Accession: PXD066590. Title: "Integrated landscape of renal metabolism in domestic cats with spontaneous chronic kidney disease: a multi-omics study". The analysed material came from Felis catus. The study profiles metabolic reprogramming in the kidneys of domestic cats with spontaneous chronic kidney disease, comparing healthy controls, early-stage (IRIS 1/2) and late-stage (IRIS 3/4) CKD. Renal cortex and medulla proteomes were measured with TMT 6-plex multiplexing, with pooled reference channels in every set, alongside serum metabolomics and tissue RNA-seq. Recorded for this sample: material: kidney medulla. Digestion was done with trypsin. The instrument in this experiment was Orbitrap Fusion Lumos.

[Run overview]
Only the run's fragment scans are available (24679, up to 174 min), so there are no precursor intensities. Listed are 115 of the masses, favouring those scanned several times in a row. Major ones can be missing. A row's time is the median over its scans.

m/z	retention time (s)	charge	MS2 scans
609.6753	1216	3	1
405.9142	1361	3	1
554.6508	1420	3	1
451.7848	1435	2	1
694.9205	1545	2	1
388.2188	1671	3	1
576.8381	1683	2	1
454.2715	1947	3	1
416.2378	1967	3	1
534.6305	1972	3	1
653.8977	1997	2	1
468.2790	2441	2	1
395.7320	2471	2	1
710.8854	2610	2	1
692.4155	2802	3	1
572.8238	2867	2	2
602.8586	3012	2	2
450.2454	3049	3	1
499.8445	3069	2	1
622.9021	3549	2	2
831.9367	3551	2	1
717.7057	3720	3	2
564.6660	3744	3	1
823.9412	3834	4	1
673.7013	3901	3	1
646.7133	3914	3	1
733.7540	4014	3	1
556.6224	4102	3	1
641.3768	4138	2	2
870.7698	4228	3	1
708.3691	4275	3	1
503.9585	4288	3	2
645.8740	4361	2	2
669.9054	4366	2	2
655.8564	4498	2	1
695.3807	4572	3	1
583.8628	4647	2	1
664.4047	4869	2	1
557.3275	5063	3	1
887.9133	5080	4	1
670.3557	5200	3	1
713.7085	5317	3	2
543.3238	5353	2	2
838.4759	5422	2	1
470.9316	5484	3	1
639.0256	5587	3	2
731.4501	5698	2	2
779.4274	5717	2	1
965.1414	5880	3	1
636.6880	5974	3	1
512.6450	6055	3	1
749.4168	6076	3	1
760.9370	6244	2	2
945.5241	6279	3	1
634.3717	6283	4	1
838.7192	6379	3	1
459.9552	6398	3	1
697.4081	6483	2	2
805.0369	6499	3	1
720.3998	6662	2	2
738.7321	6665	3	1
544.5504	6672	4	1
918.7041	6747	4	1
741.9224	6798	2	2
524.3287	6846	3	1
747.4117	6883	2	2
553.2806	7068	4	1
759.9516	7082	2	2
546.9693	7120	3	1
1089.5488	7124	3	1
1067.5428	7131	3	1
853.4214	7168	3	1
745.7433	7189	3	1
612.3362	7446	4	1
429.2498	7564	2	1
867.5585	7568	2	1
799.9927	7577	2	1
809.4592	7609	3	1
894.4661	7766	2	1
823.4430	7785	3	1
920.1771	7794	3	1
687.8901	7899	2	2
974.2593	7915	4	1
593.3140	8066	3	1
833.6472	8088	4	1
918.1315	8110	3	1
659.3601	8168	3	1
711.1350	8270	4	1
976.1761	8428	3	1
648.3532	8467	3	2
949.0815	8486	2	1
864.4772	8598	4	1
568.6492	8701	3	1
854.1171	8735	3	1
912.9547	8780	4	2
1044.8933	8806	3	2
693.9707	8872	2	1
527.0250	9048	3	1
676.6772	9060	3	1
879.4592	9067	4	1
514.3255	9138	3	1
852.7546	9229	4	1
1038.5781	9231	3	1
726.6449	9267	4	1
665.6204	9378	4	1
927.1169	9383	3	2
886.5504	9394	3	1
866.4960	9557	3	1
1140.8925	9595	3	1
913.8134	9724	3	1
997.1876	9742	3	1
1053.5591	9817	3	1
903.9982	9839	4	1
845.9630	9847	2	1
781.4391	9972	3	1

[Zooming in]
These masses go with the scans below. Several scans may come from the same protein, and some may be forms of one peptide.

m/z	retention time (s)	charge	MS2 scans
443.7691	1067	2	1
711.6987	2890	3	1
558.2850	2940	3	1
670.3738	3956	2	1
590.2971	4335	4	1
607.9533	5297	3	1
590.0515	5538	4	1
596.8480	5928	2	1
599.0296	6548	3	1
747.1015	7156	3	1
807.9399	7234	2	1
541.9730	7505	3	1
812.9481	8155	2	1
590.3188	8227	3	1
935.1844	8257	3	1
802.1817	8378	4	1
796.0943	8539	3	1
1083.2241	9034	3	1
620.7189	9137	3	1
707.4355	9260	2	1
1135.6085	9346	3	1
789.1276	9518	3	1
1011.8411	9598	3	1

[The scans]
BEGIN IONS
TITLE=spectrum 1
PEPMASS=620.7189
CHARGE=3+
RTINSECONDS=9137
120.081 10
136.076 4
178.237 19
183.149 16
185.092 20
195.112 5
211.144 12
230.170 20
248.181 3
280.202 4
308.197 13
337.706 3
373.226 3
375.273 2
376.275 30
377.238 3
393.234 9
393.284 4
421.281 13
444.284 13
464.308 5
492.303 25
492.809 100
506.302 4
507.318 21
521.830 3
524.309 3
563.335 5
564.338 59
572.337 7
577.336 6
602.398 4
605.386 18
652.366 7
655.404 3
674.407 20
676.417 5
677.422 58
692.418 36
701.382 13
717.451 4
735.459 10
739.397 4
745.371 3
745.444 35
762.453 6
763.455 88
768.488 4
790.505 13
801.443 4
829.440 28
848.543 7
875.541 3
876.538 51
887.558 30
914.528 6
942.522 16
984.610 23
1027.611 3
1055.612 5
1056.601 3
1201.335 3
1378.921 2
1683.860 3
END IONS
Likeliest peptide: [+229.1629]-YVISAIPPILGMK[+229.1629]
How sure: almost certain
Other candidates: none
Ion assignments:
  136.076 immonium Y
  183.149 int(IP-CO)
  195.112 int(PP)
  211.144 int(IP)
  230.170 whole tag
  308.197 int(IPP)
  376.275 y1
  393.234 b1
  421.281 int(IPPI)
  444.284 y6^2
  464.308 a2
  492.303 b2
  492.809 y7^2
  507.318 y2
  564.338 y3
  605.386 b3
  674.407 b4-H2O
  676.417 y11-NH3^2
  677.422 y4
  692.418 b4
  735.459 a5
  745.444 b5-H2O
  763.455 b5
  790.505 y5
  848.543 a6
  876.538 b6
  887.558 y6
  984.610 y7

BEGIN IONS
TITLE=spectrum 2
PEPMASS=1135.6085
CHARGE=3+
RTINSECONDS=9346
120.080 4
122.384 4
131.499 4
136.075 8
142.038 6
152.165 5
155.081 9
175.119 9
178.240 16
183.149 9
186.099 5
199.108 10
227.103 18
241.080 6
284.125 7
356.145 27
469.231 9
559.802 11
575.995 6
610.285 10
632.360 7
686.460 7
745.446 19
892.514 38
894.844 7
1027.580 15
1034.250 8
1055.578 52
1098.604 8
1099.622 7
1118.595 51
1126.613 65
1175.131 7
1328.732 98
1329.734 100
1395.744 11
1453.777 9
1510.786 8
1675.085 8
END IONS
Likeliest peptide: not identified

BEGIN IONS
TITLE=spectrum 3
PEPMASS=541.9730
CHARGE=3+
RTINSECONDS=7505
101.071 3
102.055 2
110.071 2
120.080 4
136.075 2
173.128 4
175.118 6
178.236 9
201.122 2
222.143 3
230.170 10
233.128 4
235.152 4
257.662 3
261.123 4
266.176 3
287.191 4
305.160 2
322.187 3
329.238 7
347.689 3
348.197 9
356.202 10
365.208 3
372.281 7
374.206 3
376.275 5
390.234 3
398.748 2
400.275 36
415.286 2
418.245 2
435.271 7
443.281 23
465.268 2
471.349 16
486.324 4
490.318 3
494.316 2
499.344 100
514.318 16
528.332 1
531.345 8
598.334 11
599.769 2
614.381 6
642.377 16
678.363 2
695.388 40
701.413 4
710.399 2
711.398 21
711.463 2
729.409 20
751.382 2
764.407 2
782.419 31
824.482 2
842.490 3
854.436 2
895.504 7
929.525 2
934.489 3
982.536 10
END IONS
Likeliest peptide: [+229.1629]-VNAQSLSPYLFR
How sure: almost certain
Other candidates: none
Ion assignments:
  101.071 immonium Q
  120.080 immonium F
  136.075 immonium Y
  173.128 int(SL-CO)
  175.118 y1
  201.122 int(SL)
  230.170 whole tag
  233.128 int(PY-CO)
  261.123 int(PY)
  305.160 y2-NH3
  322.187 y2
  329.238 b1
  348.197 y5^2
  374.206 int(PYL)
  415.286 a2
  418.245 y3-NH3
  435.271 y3
  443.281 b2
  486.324 a3
  514.318 b3
  598.334 y4
  614.381 a4
  642.377 b4
  678.363 y5-NH3
  695.388 y5
  701.413 a5
  711.398 b5-H2O
  729.409 b5
  764.407 y6-H2O
  782.419 y6
  824.482 b6-H2O
  842.490 b6
  895.504 y7
  929.525 b7
  982.536 y8

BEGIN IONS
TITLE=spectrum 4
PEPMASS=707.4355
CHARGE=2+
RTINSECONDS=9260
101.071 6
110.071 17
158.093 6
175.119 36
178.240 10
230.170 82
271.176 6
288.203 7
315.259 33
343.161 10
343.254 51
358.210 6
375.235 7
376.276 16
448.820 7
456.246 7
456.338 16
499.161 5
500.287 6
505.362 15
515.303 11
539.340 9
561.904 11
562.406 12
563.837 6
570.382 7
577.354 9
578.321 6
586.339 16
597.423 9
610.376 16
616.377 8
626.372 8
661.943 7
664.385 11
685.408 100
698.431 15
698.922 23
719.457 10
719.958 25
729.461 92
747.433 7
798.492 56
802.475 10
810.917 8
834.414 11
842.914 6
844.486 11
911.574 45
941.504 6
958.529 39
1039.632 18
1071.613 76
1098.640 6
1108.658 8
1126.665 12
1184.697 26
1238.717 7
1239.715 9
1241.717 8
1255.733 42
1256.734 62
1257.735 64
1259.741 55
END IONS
Likeliest peptide: [+229.1629]-IINDLLQSLR
How sure: almost certain
Other candidates: none
Ion assignments:
  101.071 immonium Q
  158.093 y1-NH3
  175.119 y1
  230.170 whole tag
  271.176 y2-NH3
  288.203 y2
  315.259 a1
  343.161 int(IND)
  343.254 b1
  358.210 y3-NH3
  375.235 y3
  456.246 int(INDL)
  456.338 b2
  570.382 b3
  616.377 y5
  685.408 b4
  698.431 prec-H2O^2
  698.922 prec-NH3^2
  729.461 y6
  798.492 b5
  844.486 y7
  911.574 b6
  941.504 y8-NH3
  958.529 y8
  1039.632 b7
  1071.613 y9
  1108.658 b8-H2O
  1126.665 b8

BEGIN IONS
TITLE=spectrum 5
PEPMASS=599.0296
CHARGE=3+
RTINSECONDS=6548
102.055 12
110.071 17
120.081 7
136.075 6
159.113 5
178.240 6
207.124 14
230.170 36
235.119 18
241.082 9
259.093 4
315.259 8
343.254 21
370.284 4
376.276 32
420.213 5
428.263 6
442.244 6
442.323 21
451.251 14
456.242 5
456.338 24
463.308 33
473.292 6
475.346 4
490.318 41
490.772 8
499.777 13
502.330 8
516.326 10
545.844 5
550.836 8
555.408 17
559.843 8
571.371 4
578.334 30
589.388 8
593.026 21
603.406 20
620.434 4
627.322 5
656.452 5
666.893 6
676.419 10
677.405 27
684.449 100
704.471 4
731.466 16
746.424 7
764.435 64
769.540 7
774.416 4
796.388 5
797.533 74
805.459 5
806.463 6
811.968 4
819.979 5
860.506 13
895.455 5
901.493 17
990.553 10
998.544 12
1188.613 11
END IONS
Likeliest peptide: [+229.1629]-IVLELPHSVN[+0.9840]SK[+229.1629]
How sure: almost certain
Other candidates: none
Ion assignments:
  102.055 immonium E
  110.071 immonium H
  207.124 int(PH-CO)
  230.170 whole tag
  235.119 int(PH)
  315.259 a1
  343.254 b1
  376.276 y1
  442.244 y6-H2O^2
  442.323 b2
  451.251 y6^2
  463.308 y2
  490.772 y7-H2O^2
  499.777 y7^2
  516.326 b7^2
  550.836 b8-H2O^2
  555.408 b3
  559.843 b8^2
  578.334 y3
  593.026 prec-H2O^3
  656.452 a4
  666.893 b10^2
  677.405 y4
  684.449 b4
  746.424 y5-H2O
  764.435 y5
  769.540 a5
  797.533 b5
  901.493 y6
  998.544 y7

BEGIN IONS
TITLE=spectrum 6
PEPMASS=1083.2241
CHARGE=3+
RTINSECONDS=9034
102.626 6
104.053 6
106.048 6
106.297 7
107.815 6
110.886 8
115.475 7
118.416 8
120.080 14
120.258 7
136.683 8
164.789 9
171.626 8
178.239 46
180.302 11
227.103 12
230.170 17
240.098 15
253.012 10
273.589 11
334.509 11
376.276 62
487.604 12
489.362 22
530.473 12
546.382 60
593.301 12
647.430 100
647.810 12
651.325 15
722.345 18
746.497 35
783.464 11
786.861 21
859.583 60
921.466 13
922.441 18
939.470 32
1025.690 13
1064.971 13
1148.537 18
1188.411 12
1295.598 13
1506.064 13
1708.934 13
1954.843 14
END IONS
Likeliest peptide: QFAAIHAEAPEFMEMSVEQEILVTGIK[+229.1629]
How sure: highly likely
Other candidates: none
Ion assignments:
  104.053 immonium M
  120.080 immonium F
  227.103 int(PE)
  230.170 whole tag
  376.276 y1
  489.362 y2
  546.382 y3
  647.430 y4
  647.810 b12-H2O^2
  651.325 b6-NH3
  722.345 b13^2
  746.497 y5
  786.861 b14^2
  859.583 y6
  921.466 b9-H2O
  922.441 b9-NH3
  939.470 b9
  1064.971 b19-H2O^2
  1148.537 b11-NH3
  1295.598 b12-NH3

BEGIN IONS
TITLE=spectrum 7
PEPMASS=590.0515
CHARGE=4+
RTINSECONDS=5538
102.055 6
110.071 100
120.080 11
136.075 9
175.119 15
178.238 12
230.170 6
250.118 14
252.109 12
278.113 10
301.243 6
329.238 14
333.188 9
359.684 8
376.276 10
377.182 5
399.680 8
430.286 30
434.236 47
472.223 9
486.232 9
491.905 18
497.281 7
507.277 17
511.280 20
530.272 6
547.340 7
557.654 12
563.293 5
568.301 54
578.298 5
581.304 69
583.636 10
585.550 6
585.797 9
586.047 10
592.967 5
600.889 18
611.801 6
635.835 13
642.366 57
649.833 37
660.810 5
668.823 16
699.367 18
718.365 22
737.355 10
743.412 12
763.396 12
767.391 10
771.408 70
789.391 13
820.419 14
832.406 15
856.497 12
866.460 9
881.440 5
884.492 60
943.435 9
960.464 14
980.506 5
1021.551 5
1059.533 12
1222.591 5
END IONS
Likeliest peptide: [+229.1629]-VTPDELHNYVQNHFTSAR
How sure: almost certain
Other candidates: none
Ion assignments:
  102.055 immonium E
  110.071 immonium H
  120.080 immonium F
  136.075 immonium Y
  175.119 y1
  230.170 whole tag
  250.118 int(NY-CO)
  252.109 int(HN)
  278.113 int(NY)
  301.243 a1
  329.238 b1
  333.188 y3
  359.684 y6^2
  377.182 int(NYV)
  430.286 b2
  434.236 y4
  472.223 y8-NH3^2
  491.905 y12^3
  511.280 b7^2
  530.272 y9^2
  563.293 y5-H2O
  568.301 b8^2
  581.304 y5
  585.550 prec-H2O^4
  585.797 prec-NH3^4
  586.047 prec-NH3^4 iso1
  592.967 b13^3
  611.801 y10^2
  642.366 b4
  649.833 b9^2
  668.823 y11^2
  699.367 b10^2
  718.365 y6
  737.355 y12^2
  743.412 a5
  763.396 b11^2
  771.408 b5
  820.419 b12^2
  832.406 y7
  856.497 a6
  884.492 b6
  943.435 y8-NH3
  960.464 y8
  1021.551 b7
  1059.533 y9
  1222.591 y10

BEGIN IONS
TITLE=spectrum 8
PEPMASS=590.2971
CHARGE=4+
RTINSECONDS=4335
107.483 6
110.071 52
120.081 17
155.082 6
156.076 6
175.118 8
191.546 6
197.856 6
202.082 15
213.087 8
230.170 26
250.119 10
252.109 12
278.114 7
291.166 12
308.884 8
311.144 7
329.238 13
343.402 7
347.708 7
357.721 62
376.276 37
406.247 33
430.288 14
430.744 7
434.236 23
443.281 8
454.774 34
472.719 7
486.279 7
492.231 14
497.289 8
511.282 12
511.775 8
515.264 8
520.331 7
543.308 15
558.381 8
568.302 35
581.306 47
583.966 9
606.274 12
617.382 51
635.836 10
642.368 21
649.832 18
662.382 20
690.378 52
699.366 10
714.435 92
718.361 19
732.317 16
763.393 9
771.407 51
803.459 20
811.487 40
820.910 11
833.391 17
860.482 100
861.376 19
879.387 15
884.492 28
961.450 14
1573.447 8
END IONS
Against scan 7, the neutral mass is about 0.98 Da heavier. Recurring here: scan 7's b8^2, b9^2, b10^2, b11^2, y1, y4, y5 and y6. Shifted by that mass, divided by the ion's charge: scan 7's b12^2 to 820.910, y7 to 833.391, y8 to 961.450, y12^3 to 492.231.
Likeliest peptide: [+229.1629]-VTPDELHNYVQN[+0.9840]HFTSAR
How sure: almost certain
Other candidates: none
Ion assignments:
  110.071 immonium H
  120.081 immonium F
  175.118 y1
  230.170 whole tag
  329.238 b1
  430.288 b2
  434.236 y4
  472.719 y8-NH3^2
  492.231 y12^3
  511.282 b7^2
  568.302 b8^2
  581.306 y5
  642.368 b4
  649.832 b9^2
  699.366 b10^2
  718.361 y6
  763.393 b11^2
  771.407 b5
  820.910 b12^2
  833.391 y7
  884.492 b6
  961.450 y8

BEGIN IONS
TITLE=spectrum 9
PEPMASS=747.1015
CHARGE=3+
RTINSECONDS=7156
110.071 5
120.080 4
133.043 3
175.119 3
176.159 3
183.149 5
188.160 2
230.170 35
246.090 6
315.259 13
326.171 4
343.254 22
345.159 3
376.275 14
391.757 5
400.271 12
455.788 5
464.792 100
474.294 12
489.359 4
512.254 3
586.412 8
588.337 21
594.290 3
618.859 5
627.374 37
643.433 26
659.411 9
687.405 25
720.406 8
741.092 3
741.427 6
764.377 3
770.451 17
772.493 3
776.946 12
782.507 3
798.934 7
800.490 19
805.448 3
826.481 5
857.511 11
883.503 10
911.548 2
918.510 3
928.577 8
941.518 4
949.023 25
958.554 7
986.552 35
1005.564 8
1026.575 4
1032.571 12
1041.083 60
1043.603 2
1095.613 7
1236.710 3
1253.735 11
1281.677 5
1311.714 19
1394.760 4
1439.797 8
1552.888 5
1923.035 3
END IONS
Likeliest peptide: [+229.1629]-IMNVIGEPIDERGPIK[+229.1629]
How sure: almost certain
Other candidates: none
Ion assignments:
  230.170 whole tag
  246.090 int(MN)
  315.259 a1
  326.171 int(PID)
  343.254 b1
  345.159 int(MNV)
  376.275 y1
  391.757 y5-NH3^2
  400.271 y5^2
  455.788 y6-H2O^2
  464.792 y6^2
  474.294 b2
  489.359 y2
  586.412 y3
  588.337 b3
  618.859 y9-NH3^2
  627.374 y9^2
  643.433 y4
  659.411 a4
  687.405 b4
  720.406 y11^2
  741.092 prec-H2O^3
  741.427 prec-NH3^3
  772.493 a5
  776.946 y12^2
  782.507 y5-NH3
  798.934 b12^2
  800.490 b5
  826.481 y13^2
  857.511 b6
  883.503 y14^2
  911.548 y6-NH3
  928.577 y6
  949.023 y15^2
  958.554 a7
  986.552 b7
  1026.575 y7-NH3
  1043.603 y7
  1236.710 y9-NH3
  1253.735 y9
  1311.714 b10
  1439.797 y11
  1552.888 y12

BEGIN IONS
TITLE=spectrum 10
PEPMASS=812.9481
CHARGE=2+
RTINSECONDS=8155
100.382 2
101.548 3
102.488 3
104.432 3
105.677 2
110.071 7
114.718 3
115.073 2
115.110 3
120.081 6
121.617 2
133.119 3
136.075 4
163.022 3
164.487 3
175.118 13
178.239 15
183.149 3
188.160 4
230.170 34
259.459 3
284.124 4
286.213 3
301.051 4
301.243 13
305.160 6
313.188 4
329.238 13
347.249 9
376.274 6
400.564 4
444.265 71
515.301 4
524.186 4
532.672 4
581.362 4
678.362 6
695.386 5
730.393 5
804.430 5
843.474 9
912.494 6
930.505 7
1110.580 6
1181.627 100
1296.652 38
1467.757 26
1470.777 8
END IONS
Compared with scan 3, the neutral mass is about 0.98 Da heavier. Shared peaks include scan 3's b1, y1 and y5. Shifted by that mass: scan 3's b2 to 444.265, b3 to 515.301, b5 to 730.393, b6 to 843.474, b7 to 930.505.
Likeliest peptide: [+229.1629]-VN[+0.9840]AQSLSPYLFR
How sure: almost certain
Other candidates: none
Ion assignments:
  120.081 immonium F
  136.075 immonium Y
  175.118 y1
  230.170 whole tag
  301.243 a1
  305.160 y2-NH3
  329.238 b1
  444.265 b2
  515.301 b3
  678.362 y5-NH3
  695.386 y5
  730.393 b5
  804.430 prec-NH3^2
  843.474 b6
  912.494 b7-H2O
  930.505 b7
  1181.627 y10
  1296.652 y11

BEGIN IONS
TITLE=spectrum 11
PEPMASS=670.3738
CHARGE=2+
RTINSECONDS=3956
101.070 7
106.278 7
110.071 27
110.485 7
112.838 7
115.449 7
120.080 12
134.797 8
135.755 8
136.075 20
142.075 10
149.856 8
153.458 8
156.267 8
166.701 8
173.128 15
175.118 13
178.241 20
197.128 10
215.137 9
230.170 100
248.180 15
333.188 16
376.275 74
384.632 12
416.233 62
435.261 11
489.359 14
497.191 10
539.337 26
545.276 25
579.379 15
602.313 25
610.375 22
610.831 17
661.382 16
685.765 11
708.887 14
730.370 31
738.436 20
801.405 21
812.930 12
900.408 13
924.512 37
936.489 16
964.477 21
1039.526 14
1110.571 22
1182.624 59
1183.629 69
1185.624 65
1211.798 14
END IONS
Likeliest peptide: [+229.1629]-ADWQAYK[+229.1629]
How sure: almost certain
Other candidates: none
Ion assignments:
  101.070 immonium Q
  136.075 immonium Y
  230.170 whole tag
  376.275 y1
  416.233 b2
  539.337 y2
  602.313 b3
  610.375 y3
  730.370 b4
  738.436 y4
  801.405 b5
  924.512 y5
  964.477 b6

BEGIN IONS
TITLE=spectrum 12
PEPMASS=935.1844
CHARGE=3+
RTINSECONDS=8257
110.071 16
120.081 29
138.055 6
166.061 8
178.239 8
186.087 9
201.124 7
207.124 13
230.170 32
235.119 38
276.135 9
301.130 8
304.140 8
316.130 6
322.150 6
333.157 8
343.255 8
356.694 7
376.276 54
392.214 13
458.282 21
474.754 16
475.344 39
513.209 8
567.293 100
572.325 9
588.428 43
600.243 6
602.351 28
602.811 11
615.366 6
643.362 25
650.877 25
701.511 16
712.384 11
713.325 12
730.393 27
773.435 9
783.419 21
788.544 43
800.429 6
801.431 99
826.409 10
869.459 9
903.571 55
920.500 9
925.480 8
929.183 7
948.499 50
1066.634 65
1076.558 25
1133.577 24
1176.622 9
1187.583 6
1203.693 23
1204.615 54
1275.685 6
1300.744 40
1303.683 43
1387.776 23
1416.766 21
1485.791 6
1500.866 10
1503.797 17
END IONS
Likeliest peptide: [+229.1629]-LDNASAFQGAVISPHYDSLLVK[+229.1629]
How sure: almost certain
Other candidates: none
Ion assignments:
  110.071 immonium H
  120.081 immonium F
  186.087 int(NA)
  201.124 int(IS)
  207.124 int(PH-CO)
  230.170 whole tag
  235.119 int(PH)
  276.135 int(FQ)
  301.130 int(HY)
  304.140 int(SPH-H2O)
  322.150 int(SPH)
  333.157 int(FQG)
  343.255 b1
  376.276 y1
  458.282 b2
  475.344 y2
  513.209 int(PHYD)
  572.325 b3
  588.428 y3
  600.243 int(PHYDS)
  602.351 y8^2
  615.366 a4
  643.362 b4
  650.877 y9^2
  701.511 y4
  712.384 b5-H2O
  713.325 int(PHYDSL)
  730.393 b5
  773.435 a6
  783.419 b6-H2O
  788.544 y5
  801.431 b6
  869.459 b15^2
  903.571 y6
  920.500 a7
  929.183 prec-H2O^3
  948.499 b7
  1066.634 y7
  1076.558 b8
  1133.577 b9
  1176.622 a10
  1187.583 b10-NH3
  1203.693 y8
  1204.615 b10
  1275.685 a11
  1300.744 y9
  1303.683 b11
  1387.776 y10
  1416.766 b12
  1485.791 b13-H2O
  1500.866 y11
  1503.797 b13

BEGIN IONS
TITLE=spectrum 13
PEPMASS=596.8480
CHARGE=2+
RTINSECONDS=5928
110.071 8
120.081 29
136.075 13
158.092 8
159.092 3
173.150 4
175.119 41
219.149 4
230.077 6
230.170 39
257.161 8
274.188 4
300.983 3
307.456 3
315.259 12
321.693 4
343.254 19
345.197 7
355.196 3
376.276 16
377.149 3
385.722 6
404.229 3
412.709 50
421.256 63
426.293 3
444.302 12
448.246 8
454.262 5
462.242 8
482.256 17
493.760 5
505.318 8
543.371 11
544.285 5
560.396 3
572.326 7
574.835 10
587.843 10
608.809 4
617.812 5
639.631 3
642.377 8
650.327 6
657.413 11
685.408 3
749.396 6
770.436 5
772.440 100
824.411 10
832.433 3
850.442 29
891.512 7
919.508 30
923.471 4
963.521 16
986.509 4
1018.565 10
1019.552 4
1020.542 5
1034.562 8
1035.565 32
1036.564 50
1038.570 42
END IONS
Likeliest peptide: [+229.1629]-LTVNDFVR
How sure: almost certain
Other candidates: none
Ion assignments:
  120.081 immonium F
  158.092 y1-NH3
  175.119 y1
  230.077 int(ND)
  230.170 whole tag
  257.161 y2-NH3
  274.188 y2
  315.259 a1
  343.254 b1
  404.229 y3-NH3
  421.256 y3
  426.293 b2-H2O
  444.302 b2
  543.371 b3
  587.843 prec-H2O^2
  650.327 y5
  657.413 b4
  749.396 y6
  772.440 b5
  832.433 y7-H2O
  850.442 y7
  891.512 a6
  919.508 b6

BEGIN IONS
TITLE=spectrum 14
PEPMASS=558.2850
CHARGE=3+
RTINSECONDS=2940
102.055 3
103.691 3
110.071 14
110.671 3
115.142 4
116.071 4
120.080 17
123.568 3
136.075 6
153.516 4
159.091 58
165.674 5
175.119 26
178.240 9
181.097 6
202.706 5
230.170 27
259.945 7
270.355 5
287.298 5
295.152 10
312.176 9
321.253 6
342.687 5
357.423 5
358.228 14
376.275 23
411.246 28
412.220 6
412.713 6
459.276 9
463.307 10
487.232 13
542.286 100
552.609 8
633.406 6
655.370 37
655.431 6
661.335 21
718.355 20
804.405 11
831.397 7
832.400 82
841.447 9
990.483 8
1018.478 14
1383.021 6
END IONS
Likeliest peptide: [+229.1629]-QTSDGNWLMVHR
How sure: almost certain
Other candidates: none
Ion assignments:
  110.071 immonium H
  159.091 immonium W
  175.119 y1
  230.170 whole tag
  295.152 y2-NH3
  312.176 y2
  358.228 b1
  411.246 y3
  412.713 y6-NH3^2
  459.276 b2
  542.286 y4
  552.609 prec-NH3^3
  655.370 y5
  661.335 b4
  718.355 b5
  804.405 a6
  832.400 b6
  841.447 y6
  990.483 a7
  1018.478 b7

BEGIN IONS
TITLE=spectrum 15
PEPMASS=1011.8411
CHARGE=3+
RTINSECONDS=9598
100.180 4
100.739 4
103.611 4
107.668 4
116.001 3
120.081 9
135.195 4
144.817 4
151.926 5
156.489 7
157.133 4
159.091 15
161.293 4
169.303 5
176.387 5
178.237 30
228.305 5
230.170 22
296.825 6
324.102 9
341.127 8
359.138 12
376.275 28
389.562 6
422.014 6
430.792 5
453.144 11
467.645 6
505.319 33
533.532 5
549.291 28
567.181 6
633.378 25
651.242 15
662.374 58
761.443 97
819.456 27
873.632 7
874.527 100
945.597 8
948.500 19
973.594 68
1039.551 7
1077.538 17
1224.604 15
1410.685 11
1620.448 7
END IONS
Likeliest peptide: [+229.1629]-STMIVLVPTC[+57.0215]YEWFEEWQEK[+229.1629]
How sure: almost certain
Other candidates: none
Ion assignments:
  120.081 immonium F
  159.091 immonium W
  230.170 whole tag
  324.102 int(C[+57.0215]Y)
  341.127 int(PTC[+57.0215]-H2O)
  359.138 int(PTC[+57.0215])
  376.275 y1
  453.144 int(C[+57.0215]YE)
  505.319 y2
  549.291 b3
  633.378 y3
  651.242 int(PTC[+57.0215]YE)
  662.374 b4
  761.443 b5
  819.456 y4
  874.527 b6
  945.597 a7
  948.500 y5
  973.594 b7
  1077.538 y6
  1224.604 y7
  1410.685 y8

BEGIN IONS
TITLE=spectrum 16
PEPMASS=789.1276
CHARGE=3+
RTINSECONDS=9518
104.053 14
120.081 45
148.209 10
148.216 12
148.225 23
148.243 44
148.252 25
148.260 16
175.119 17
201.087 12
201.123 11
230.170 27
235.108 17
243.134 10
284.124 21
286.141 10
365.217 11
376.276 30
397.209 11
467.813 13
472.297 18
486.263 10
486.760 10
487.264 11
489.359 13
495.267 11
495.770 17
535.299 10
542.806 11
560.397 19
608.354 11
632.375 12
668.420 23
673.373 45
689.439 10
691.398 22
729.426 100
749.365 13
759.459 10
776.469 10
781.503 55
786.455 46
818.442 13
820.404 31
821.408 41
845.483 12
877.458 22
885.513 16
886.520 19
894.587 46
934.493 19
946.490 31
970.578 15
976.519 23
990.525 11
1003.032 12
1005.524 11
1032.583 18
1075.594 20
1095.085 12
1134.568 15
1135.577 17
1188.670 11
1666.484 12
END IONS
Likeliest peptide: [+229.1629]-LEPVLLPGEIVVNEVNFVR
How sure: almost certain
Other candidates: none
Ion assignments:
  120.081 immonium F
  175.119 y1
  230.170 whole tag
  284.124 int(PGE)
  397.209 int(LPGE)
  472.297 b2
  535.299 y4
  668.420 b4
  781.503 b5
  877.458 y7
  894.587 b6
  976.519 y8
  1075.594 y9
  1188.670 y10

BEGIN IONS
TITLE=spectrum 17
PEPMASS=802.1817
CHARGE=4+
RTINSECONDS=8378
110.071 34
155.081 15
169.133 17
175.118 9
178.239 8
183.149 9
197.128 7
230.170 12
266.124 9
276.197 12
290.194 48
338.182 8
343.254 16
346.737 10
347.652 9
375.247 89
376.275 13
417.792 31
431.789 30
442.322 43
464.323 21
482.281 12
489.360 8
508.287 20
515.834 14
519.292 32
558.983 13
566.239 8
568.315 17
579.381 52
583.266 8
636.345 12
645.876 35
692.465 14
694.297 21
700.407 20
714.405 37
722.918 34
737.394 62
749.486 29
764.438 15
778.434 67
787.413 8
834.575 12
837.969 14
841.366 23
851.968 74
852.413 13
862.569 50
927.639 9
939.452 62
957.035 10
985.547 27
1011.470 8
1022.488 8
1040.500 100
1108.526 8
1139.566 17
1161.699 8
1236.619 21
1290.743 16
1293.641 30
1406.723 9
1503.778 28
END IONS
Likeliest peptide: [+229.1629]-LVHLGLPAMEHQFPLGPVTSDTQGLYR
How sure: almost certain
Other candidates: none
Ion assignments:
  110.071 immonium H
  155.081 int(GP)
  169.133 int(PV-CO)
  175.118 y1
  197.128 int(PV)
  230.170 whole tag
  266.124 int(HQ)
  290.194 b3^2
  338.182 y2
  343.254 b1
  346.737 b4^2
  375.247 b5^2
  431.789 b6^2
  442.322 b2
  508.287 y4
  515.834 b8^2
  519.292 b12^3
  566.239 int(PAMEH)
  568.315 b13^3
  579.381 b3
  636.345 y5
  645.876 b10^2
  692.465 b4
  694.297 int(PAMEHQ)
  714.405 b11^2
  737.394 y6
  749.486 b5
  778.434 b12^2
  834.575 a6
  851.968 b13^2
  852.413 y7
  862.569 b6
  939.452 y8
  957.035 b15^2
  985.547 b16^2
  1022.488 y9-H2O
  1040.500 y9
  1139.566 y10
  1161.699 b9
  1236.619 y11
  1290.743 b10
  1293.641 y12
  1406.723 y13
  1503.778 y14

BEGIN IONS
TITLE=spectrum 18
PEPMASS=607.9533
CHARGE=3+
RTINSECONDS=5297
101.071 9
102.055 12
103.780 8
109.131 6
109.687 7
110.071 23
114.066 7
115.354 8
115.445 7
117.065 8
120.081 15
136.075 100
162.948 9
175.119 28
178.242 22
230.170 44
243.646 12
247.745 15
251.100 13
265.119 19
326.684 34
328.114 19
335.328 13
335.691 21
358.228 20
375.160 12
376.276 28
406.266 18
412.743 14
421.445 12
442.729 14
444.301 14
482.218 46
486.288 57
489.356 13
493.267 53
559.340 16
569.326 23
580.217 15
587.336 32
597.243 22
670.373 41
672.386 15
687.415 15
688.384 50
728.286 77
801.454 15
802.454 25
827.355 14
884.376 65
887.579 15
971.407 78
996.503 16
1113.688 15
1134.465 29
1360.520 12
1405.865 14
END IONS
Likeliest peptide: [+229.1629]-AGQTTYSGVMDC[+57.0215]FR
How sure: almost certain
Other candidates: none
Ion assignments:
  101.071 immonium Q
  120.081 immonium F
  136.075 immonium Y
  175.119 y1
  230.170 whole tag
  265.119 int(TY)
  358.228 b2
  482.218 y3
  486.288 b3
  559.340 a4
  569.326 b4-H2O
  580.217 y4-NH3
  587.336 b4
  597.243 y4
  670.373 b5-H2O
  688.384 b5
  728.286 y5
  827.355 y6
  884.376 y7
  971.407 y8
  1134.465 y9

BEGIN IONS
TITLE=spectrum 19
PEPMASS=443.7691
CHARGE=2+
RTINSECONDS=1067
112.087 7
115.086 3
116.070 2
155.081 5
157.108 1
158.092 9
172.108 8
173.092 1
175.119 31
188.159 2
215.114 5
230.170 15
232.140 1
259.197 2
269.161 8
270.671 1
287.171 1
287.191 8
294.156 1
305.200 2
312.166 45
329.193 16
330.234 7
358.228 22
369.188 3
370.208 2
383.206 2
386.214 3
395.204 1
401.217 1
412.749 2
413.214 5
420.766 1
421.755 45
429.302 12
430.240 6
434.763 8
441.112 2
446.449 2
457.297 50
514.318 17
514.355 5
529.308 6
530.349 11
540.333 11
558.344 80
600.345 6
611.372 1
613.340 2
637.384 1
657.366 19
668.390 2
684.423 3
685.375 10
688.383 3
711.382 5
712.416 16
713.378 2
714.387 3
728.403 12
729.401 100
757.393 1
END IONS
Likeliest peptide: [+229.1629]-GAVTPGR
How sure: highly likely
Other candidates: none
Ion assignments:
  112.087 immonium R-NH3
  155.081 int(PG)
  157.108 y1-H2O
  158.092 y1-NH3
  175.119 y1
  215.114 y2-NH3
  230.170 whole tag
  232.140 y2
  259.197 a1
  287.191 b1
  312.166 y3-NH3
  329.193 y3
  330.234 a2
  358.228 b2
  413.214 y4-NH3
  429.302 a3
  430.240 y4
  434.763 prec-H2O^2
  457.297 b3
  529.308 y5
  530.349 a4
  540.333 b4-H2O
  558.344 b4
  600.345 y6
  637.384 b5-H2O
  684.423 a6
  712.416 b6

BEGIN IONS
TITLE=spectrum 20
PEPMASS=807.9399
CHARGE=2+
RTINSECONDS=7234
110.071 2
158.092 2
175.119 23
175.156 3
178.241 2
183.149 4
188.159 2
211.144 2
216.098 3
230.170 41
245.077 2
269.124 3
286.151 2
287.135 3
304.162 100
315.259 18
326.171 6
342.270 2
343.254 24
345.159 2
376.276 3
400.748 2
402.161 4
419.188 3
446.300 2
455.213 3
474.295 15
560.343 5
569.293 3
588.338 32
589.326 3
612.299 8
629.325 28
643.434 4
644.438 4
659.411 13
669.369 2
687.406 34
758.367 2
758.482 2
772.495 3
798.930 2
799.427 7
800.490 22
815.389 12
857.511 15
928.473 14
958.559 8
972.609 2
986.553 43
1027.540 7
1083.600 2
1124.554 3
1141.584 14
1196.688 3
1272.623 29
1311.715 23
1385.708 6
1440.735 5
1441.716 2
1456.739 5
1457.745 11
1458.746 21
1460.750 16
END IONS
Relative to scan 9, the neutral mass is about 624.42 Da lighter. Shared peaks include that scan's b1, b2, b3, b4, b5, b6, b7 and b10. Moved by the same mass: scan 9's y6 to 304.162 (y2 here), y7 to 419.188 (y3 here), y9 to 629.325 (y5 here), y11 to 815.389 (y7 here), y12 to 928.473 (y8 here).
Likeliest peptide: [+229.1629]-IMNVIGEPIDER
How sure: almost certain
Other candidates: none
Ion assignments:
  158.092 y1-NH3
  175.119 y1
  183.149 int(PI-CO)
  211.144 int(PI)
  230.170 whole tag
  245.077 int(DE)
  286.151 y2-H2O
  287.135 y2-NH3
  304.162 y2
  315.259 a1
  326.171 int(PID)
  343.254 b1
  345.159 int(MNV)
  402.161 y3-NH3
  419.188 y3
  446.300 a2
  455.213 int(EPID)
  474.295 b2
  560.343 a3
  588.338 b3
  612.299 y5-NH3
  629.325 y5
  659.411 a4
  687.406 b4
  758.367 y6
  772.495 a5
  798.930 prec-H2O^2
  799.427 prec-NH3^2
  800.490 b5
  815.389 y7
  857.511 b6
  928.473 y8
  958.559 a7
  986.553 b7
  1027.540 y9
  1083.600 b8
  1124.554 y10-NH3
  1141.584 y10
  1196.688 b9
  1272.623 y11
  1311.715 b10

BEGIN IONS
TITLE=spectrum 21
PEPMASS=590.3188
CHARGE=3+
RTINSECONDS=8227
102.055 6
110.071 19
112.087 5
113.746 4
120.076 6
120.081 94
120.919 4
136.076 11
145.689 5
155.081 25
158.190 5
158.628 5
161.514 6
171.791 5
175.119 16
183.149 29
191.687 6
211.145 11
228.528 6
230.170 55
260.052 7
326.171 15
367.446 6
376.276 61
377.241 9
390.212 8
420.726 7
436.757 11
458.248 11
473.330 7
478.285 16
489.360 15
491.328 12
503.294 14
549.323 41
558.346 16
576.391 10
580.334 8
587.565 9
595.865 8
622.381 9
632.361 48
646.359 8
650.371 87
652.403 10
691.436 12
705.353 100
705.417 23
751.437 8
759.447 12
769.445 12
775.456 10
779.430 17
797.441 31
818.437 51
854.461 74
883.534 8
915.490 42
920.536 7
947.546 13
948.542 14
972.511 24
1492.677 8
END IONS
Likeliest peptide: [+229.1629]-FTATFGPLDSLNTR
How sure: almost certain
Other candidates: none
Ion assignments:
  112.087 immonium R-NH3
  120.081 immonium F
  155.081 int(GP)
  175.119 y1
  183.149 int(PL-CO)
  211.145 int(PL)
  230.170 whole tag
  326.171 int(PLD)
  377.241 b1
  390.212 y3
  458.248 y8^2
  478.285 b2
  503.294 y4
  549.323 b3
  622.381 a4
  632.361 b4-H2O
  650.371 b4
  705.353 y6
  769.445 a5
  779.430 b5-H2O
  797.441 b5
  818.437 y7
  854.461 b6
  915.490 y8
  972.511 y9

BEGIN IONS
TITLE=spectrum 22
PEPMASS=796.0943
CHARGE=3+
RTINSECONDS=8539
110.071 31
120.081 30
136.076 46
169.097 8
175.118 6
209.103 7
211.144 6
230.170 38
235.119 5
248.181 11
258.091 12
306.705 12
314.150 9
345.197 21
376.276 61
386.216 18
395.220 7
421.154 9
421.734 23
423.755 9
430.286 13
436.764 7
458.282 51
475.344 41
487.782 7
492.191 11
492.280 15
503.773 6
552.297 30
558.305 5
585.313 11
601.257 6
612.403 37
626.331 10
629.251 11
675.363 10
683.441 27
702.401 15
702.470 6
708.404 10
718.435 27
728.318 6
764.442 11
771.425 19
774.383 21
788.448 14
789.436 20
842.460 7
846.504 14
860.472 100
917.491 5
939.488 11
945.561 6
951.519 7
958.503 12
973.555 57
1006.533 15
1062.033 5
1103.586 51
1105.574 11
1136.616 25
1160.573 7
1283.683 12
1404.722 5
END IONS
Likeliest peptide: [+229.1629]-DIPFSAIYFPC[+57.0215]YAHVK[+229.1629]
How sure: almost certain
Other candidates: none
Ion assignments:
  110.071 immonium H
  120.081 immonium F
  136.076 immonium Y
  209.103 int(AH)
  211.144 int(IP)
  230.170 whole tag
  258.091 int(PC[+57.0215])
  306.705 y3^2
  345.197 b1
  376.276 y1
  421.154 int(PC[+57.0215]Y)
  423.755 y5^2
  430.286 a2
  458.282 b2
  475.344 y2
  492.191 int(PC[+57.0215]YA)
  503.773 y6^2
  552.297 y7^2
  612.403 y3
  629.251 int(PC[+57.0215]YAH)
  683.441 y4
  702.401 b4
  728.318 int(PC[+57.0215]YAHV)
  771.425 b5-H2O
  789.436 b5
  842.460 b6-H2O
  846.504 y5
  860.472 b6
  945.561 a7
  973.555 b7
  1006.533 y6
  1103.586 y7
  1136.616 b8
  1283.683 b9

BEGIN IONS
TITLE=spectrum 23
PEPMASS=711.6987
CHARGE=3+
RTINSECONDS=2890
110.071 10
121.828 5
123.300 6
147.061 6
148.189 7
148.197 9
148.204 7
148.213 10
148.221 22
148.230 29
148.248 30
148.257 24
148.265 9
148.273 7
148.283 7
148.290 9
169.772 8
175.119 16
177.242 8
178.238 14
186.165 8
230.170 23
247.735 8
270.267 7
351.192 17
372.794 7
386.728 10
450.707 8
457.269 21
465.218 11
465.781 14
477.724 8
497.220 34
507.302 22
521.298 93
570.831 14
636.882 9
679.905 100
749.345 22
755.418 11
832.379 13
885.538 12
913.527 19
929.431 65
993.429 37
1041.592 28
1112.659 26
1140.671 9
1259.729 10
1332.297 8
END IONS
Likeliest peptide: [+229.1629]-RGEEVLQVPM[+15.9949]SSTSPDR
How sure: highly likely
Other candidates: none
Ion assignments:
  175.119 y1
  230.170 whole tag
  351.192 b4^2
  457.269 b6^2
  465.218 y9-CH4SO^2
  497.220 y9^2
  521.298 b7^2
  570.831 b8^2
  749.345 y7
  832.379 y8-CH4SO
  885.538 a6
  913.527 b6
  929.431 y9-CH4SO
  993.429 y9
  1041.592 b7

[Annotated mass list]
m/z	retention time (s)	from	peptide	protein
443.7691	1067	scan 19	[+229.1629]-GAVTPGR	A1BG
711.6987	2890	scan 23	[+229.1629]-RGEEVLQVPM[+15.9949]SSTSPDR	A1BG
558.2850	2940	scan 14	[+229.1629]-QTSDGNWLMVHR	CPNE3
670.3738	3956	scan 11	[+229.1629]-ADWQAYK[+229.1629]	TFAM
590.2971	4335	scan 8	[+229.1629]-VTPDELHNYVQN[+0.9840]HFTSAR	UQCRC2
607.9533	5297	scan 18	[+229.1629]-AGQTTYSGVMDC[+57.0215]FR	SLC25A13
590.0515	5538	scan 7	[+229.1629]-VTPDELHNYVQNHFTSAR	UQCRC2
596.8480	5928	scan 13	[+229.1629]-LTVNDFVR	SLC25A13
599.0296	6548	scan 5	[+229.1629]-IVLELPHSVN[+0.9840]SK[+229.1629]	ZADH2
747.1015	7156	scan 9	[+229.1629]-IMNVIGEPIDERGPIK[+229.1629]	ATP5F1B
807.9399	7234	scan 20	[+229.1629]-IMNVIGEPIDER	ATP5F1B
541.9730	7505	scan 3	[+229.1629]-VNAQSLSPYLFR	SPP2
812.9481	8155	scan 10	[+229.1629]-VN[+0.9840]AQSLSPYLFR	SPP2
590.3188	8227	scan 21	[+229.1629]-FTATFGPLDSLNTR	pyruvate carboxylase (A0ABI8ASF2)
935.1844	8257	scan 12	[+229.1629]-LDNASAFQGAVISPHYDSLLVK[+229.1629]	pyruvate carboxylase (A0ABI8ASF2)
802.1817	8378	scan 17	[+229.1629]-LVHLGLPAMEHQFPLGPVTSDTQGLYR	A1BG
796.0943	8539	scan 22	[+229.1629]-DIPFSAIYFPC[+57.0215]YAHVK[+229.1629]	SLC25A13
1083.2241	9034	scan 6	QFAAIHAEAPEFMEMSVEQEILVTGIK[+229.1629]	ATP5F1B
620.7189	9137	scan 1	[+229.1629]-YVISAIPPILGMK[+229.1629]	MAOB
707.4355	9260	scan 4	[+229.1629]-IINDLLQSLR	KHSRP
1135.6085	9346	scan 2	no label	-
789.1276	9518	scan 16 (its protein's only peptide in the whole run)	[+229.1629]-LEPVLLPGEIVVNEVNFVR	MTMR10 (rests on one peptide)
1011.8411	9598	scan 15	[+229.1629]-STMIVLVPTC[+57.0215]YEWFEEWQEK[+229.1629]	RETSAT

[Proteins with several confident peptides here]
- Scans 6, 9 and 20: 3 peptides of ATP synthase subunit beta (ATP5F1B, A0ABI7XJT4). These scans cover residues 144-159 and 162-188 of its 528 residues.
- Scans 12 and 21: 2 peptides of pyruvate carboxylase (PC, A0ABI8ASF2). These scans cover residues 472-493 and 1088-1101 of its 1243 residues.
- Scans 13, 18 and 22: 3 peptides of EF-hand domain-containing protein (SLC25A13, A0ABI7WB65). These scans cover residues 425-432, 509-524 and 570-583 of its 691 residues.
- Scans 17, 19 and 23: 3 peptides of Ig-like domain-containing protein (A1BG, A0ABI8APP3). These scans cover residues 69-95, 249-265 and 419-425 of its 503 residues.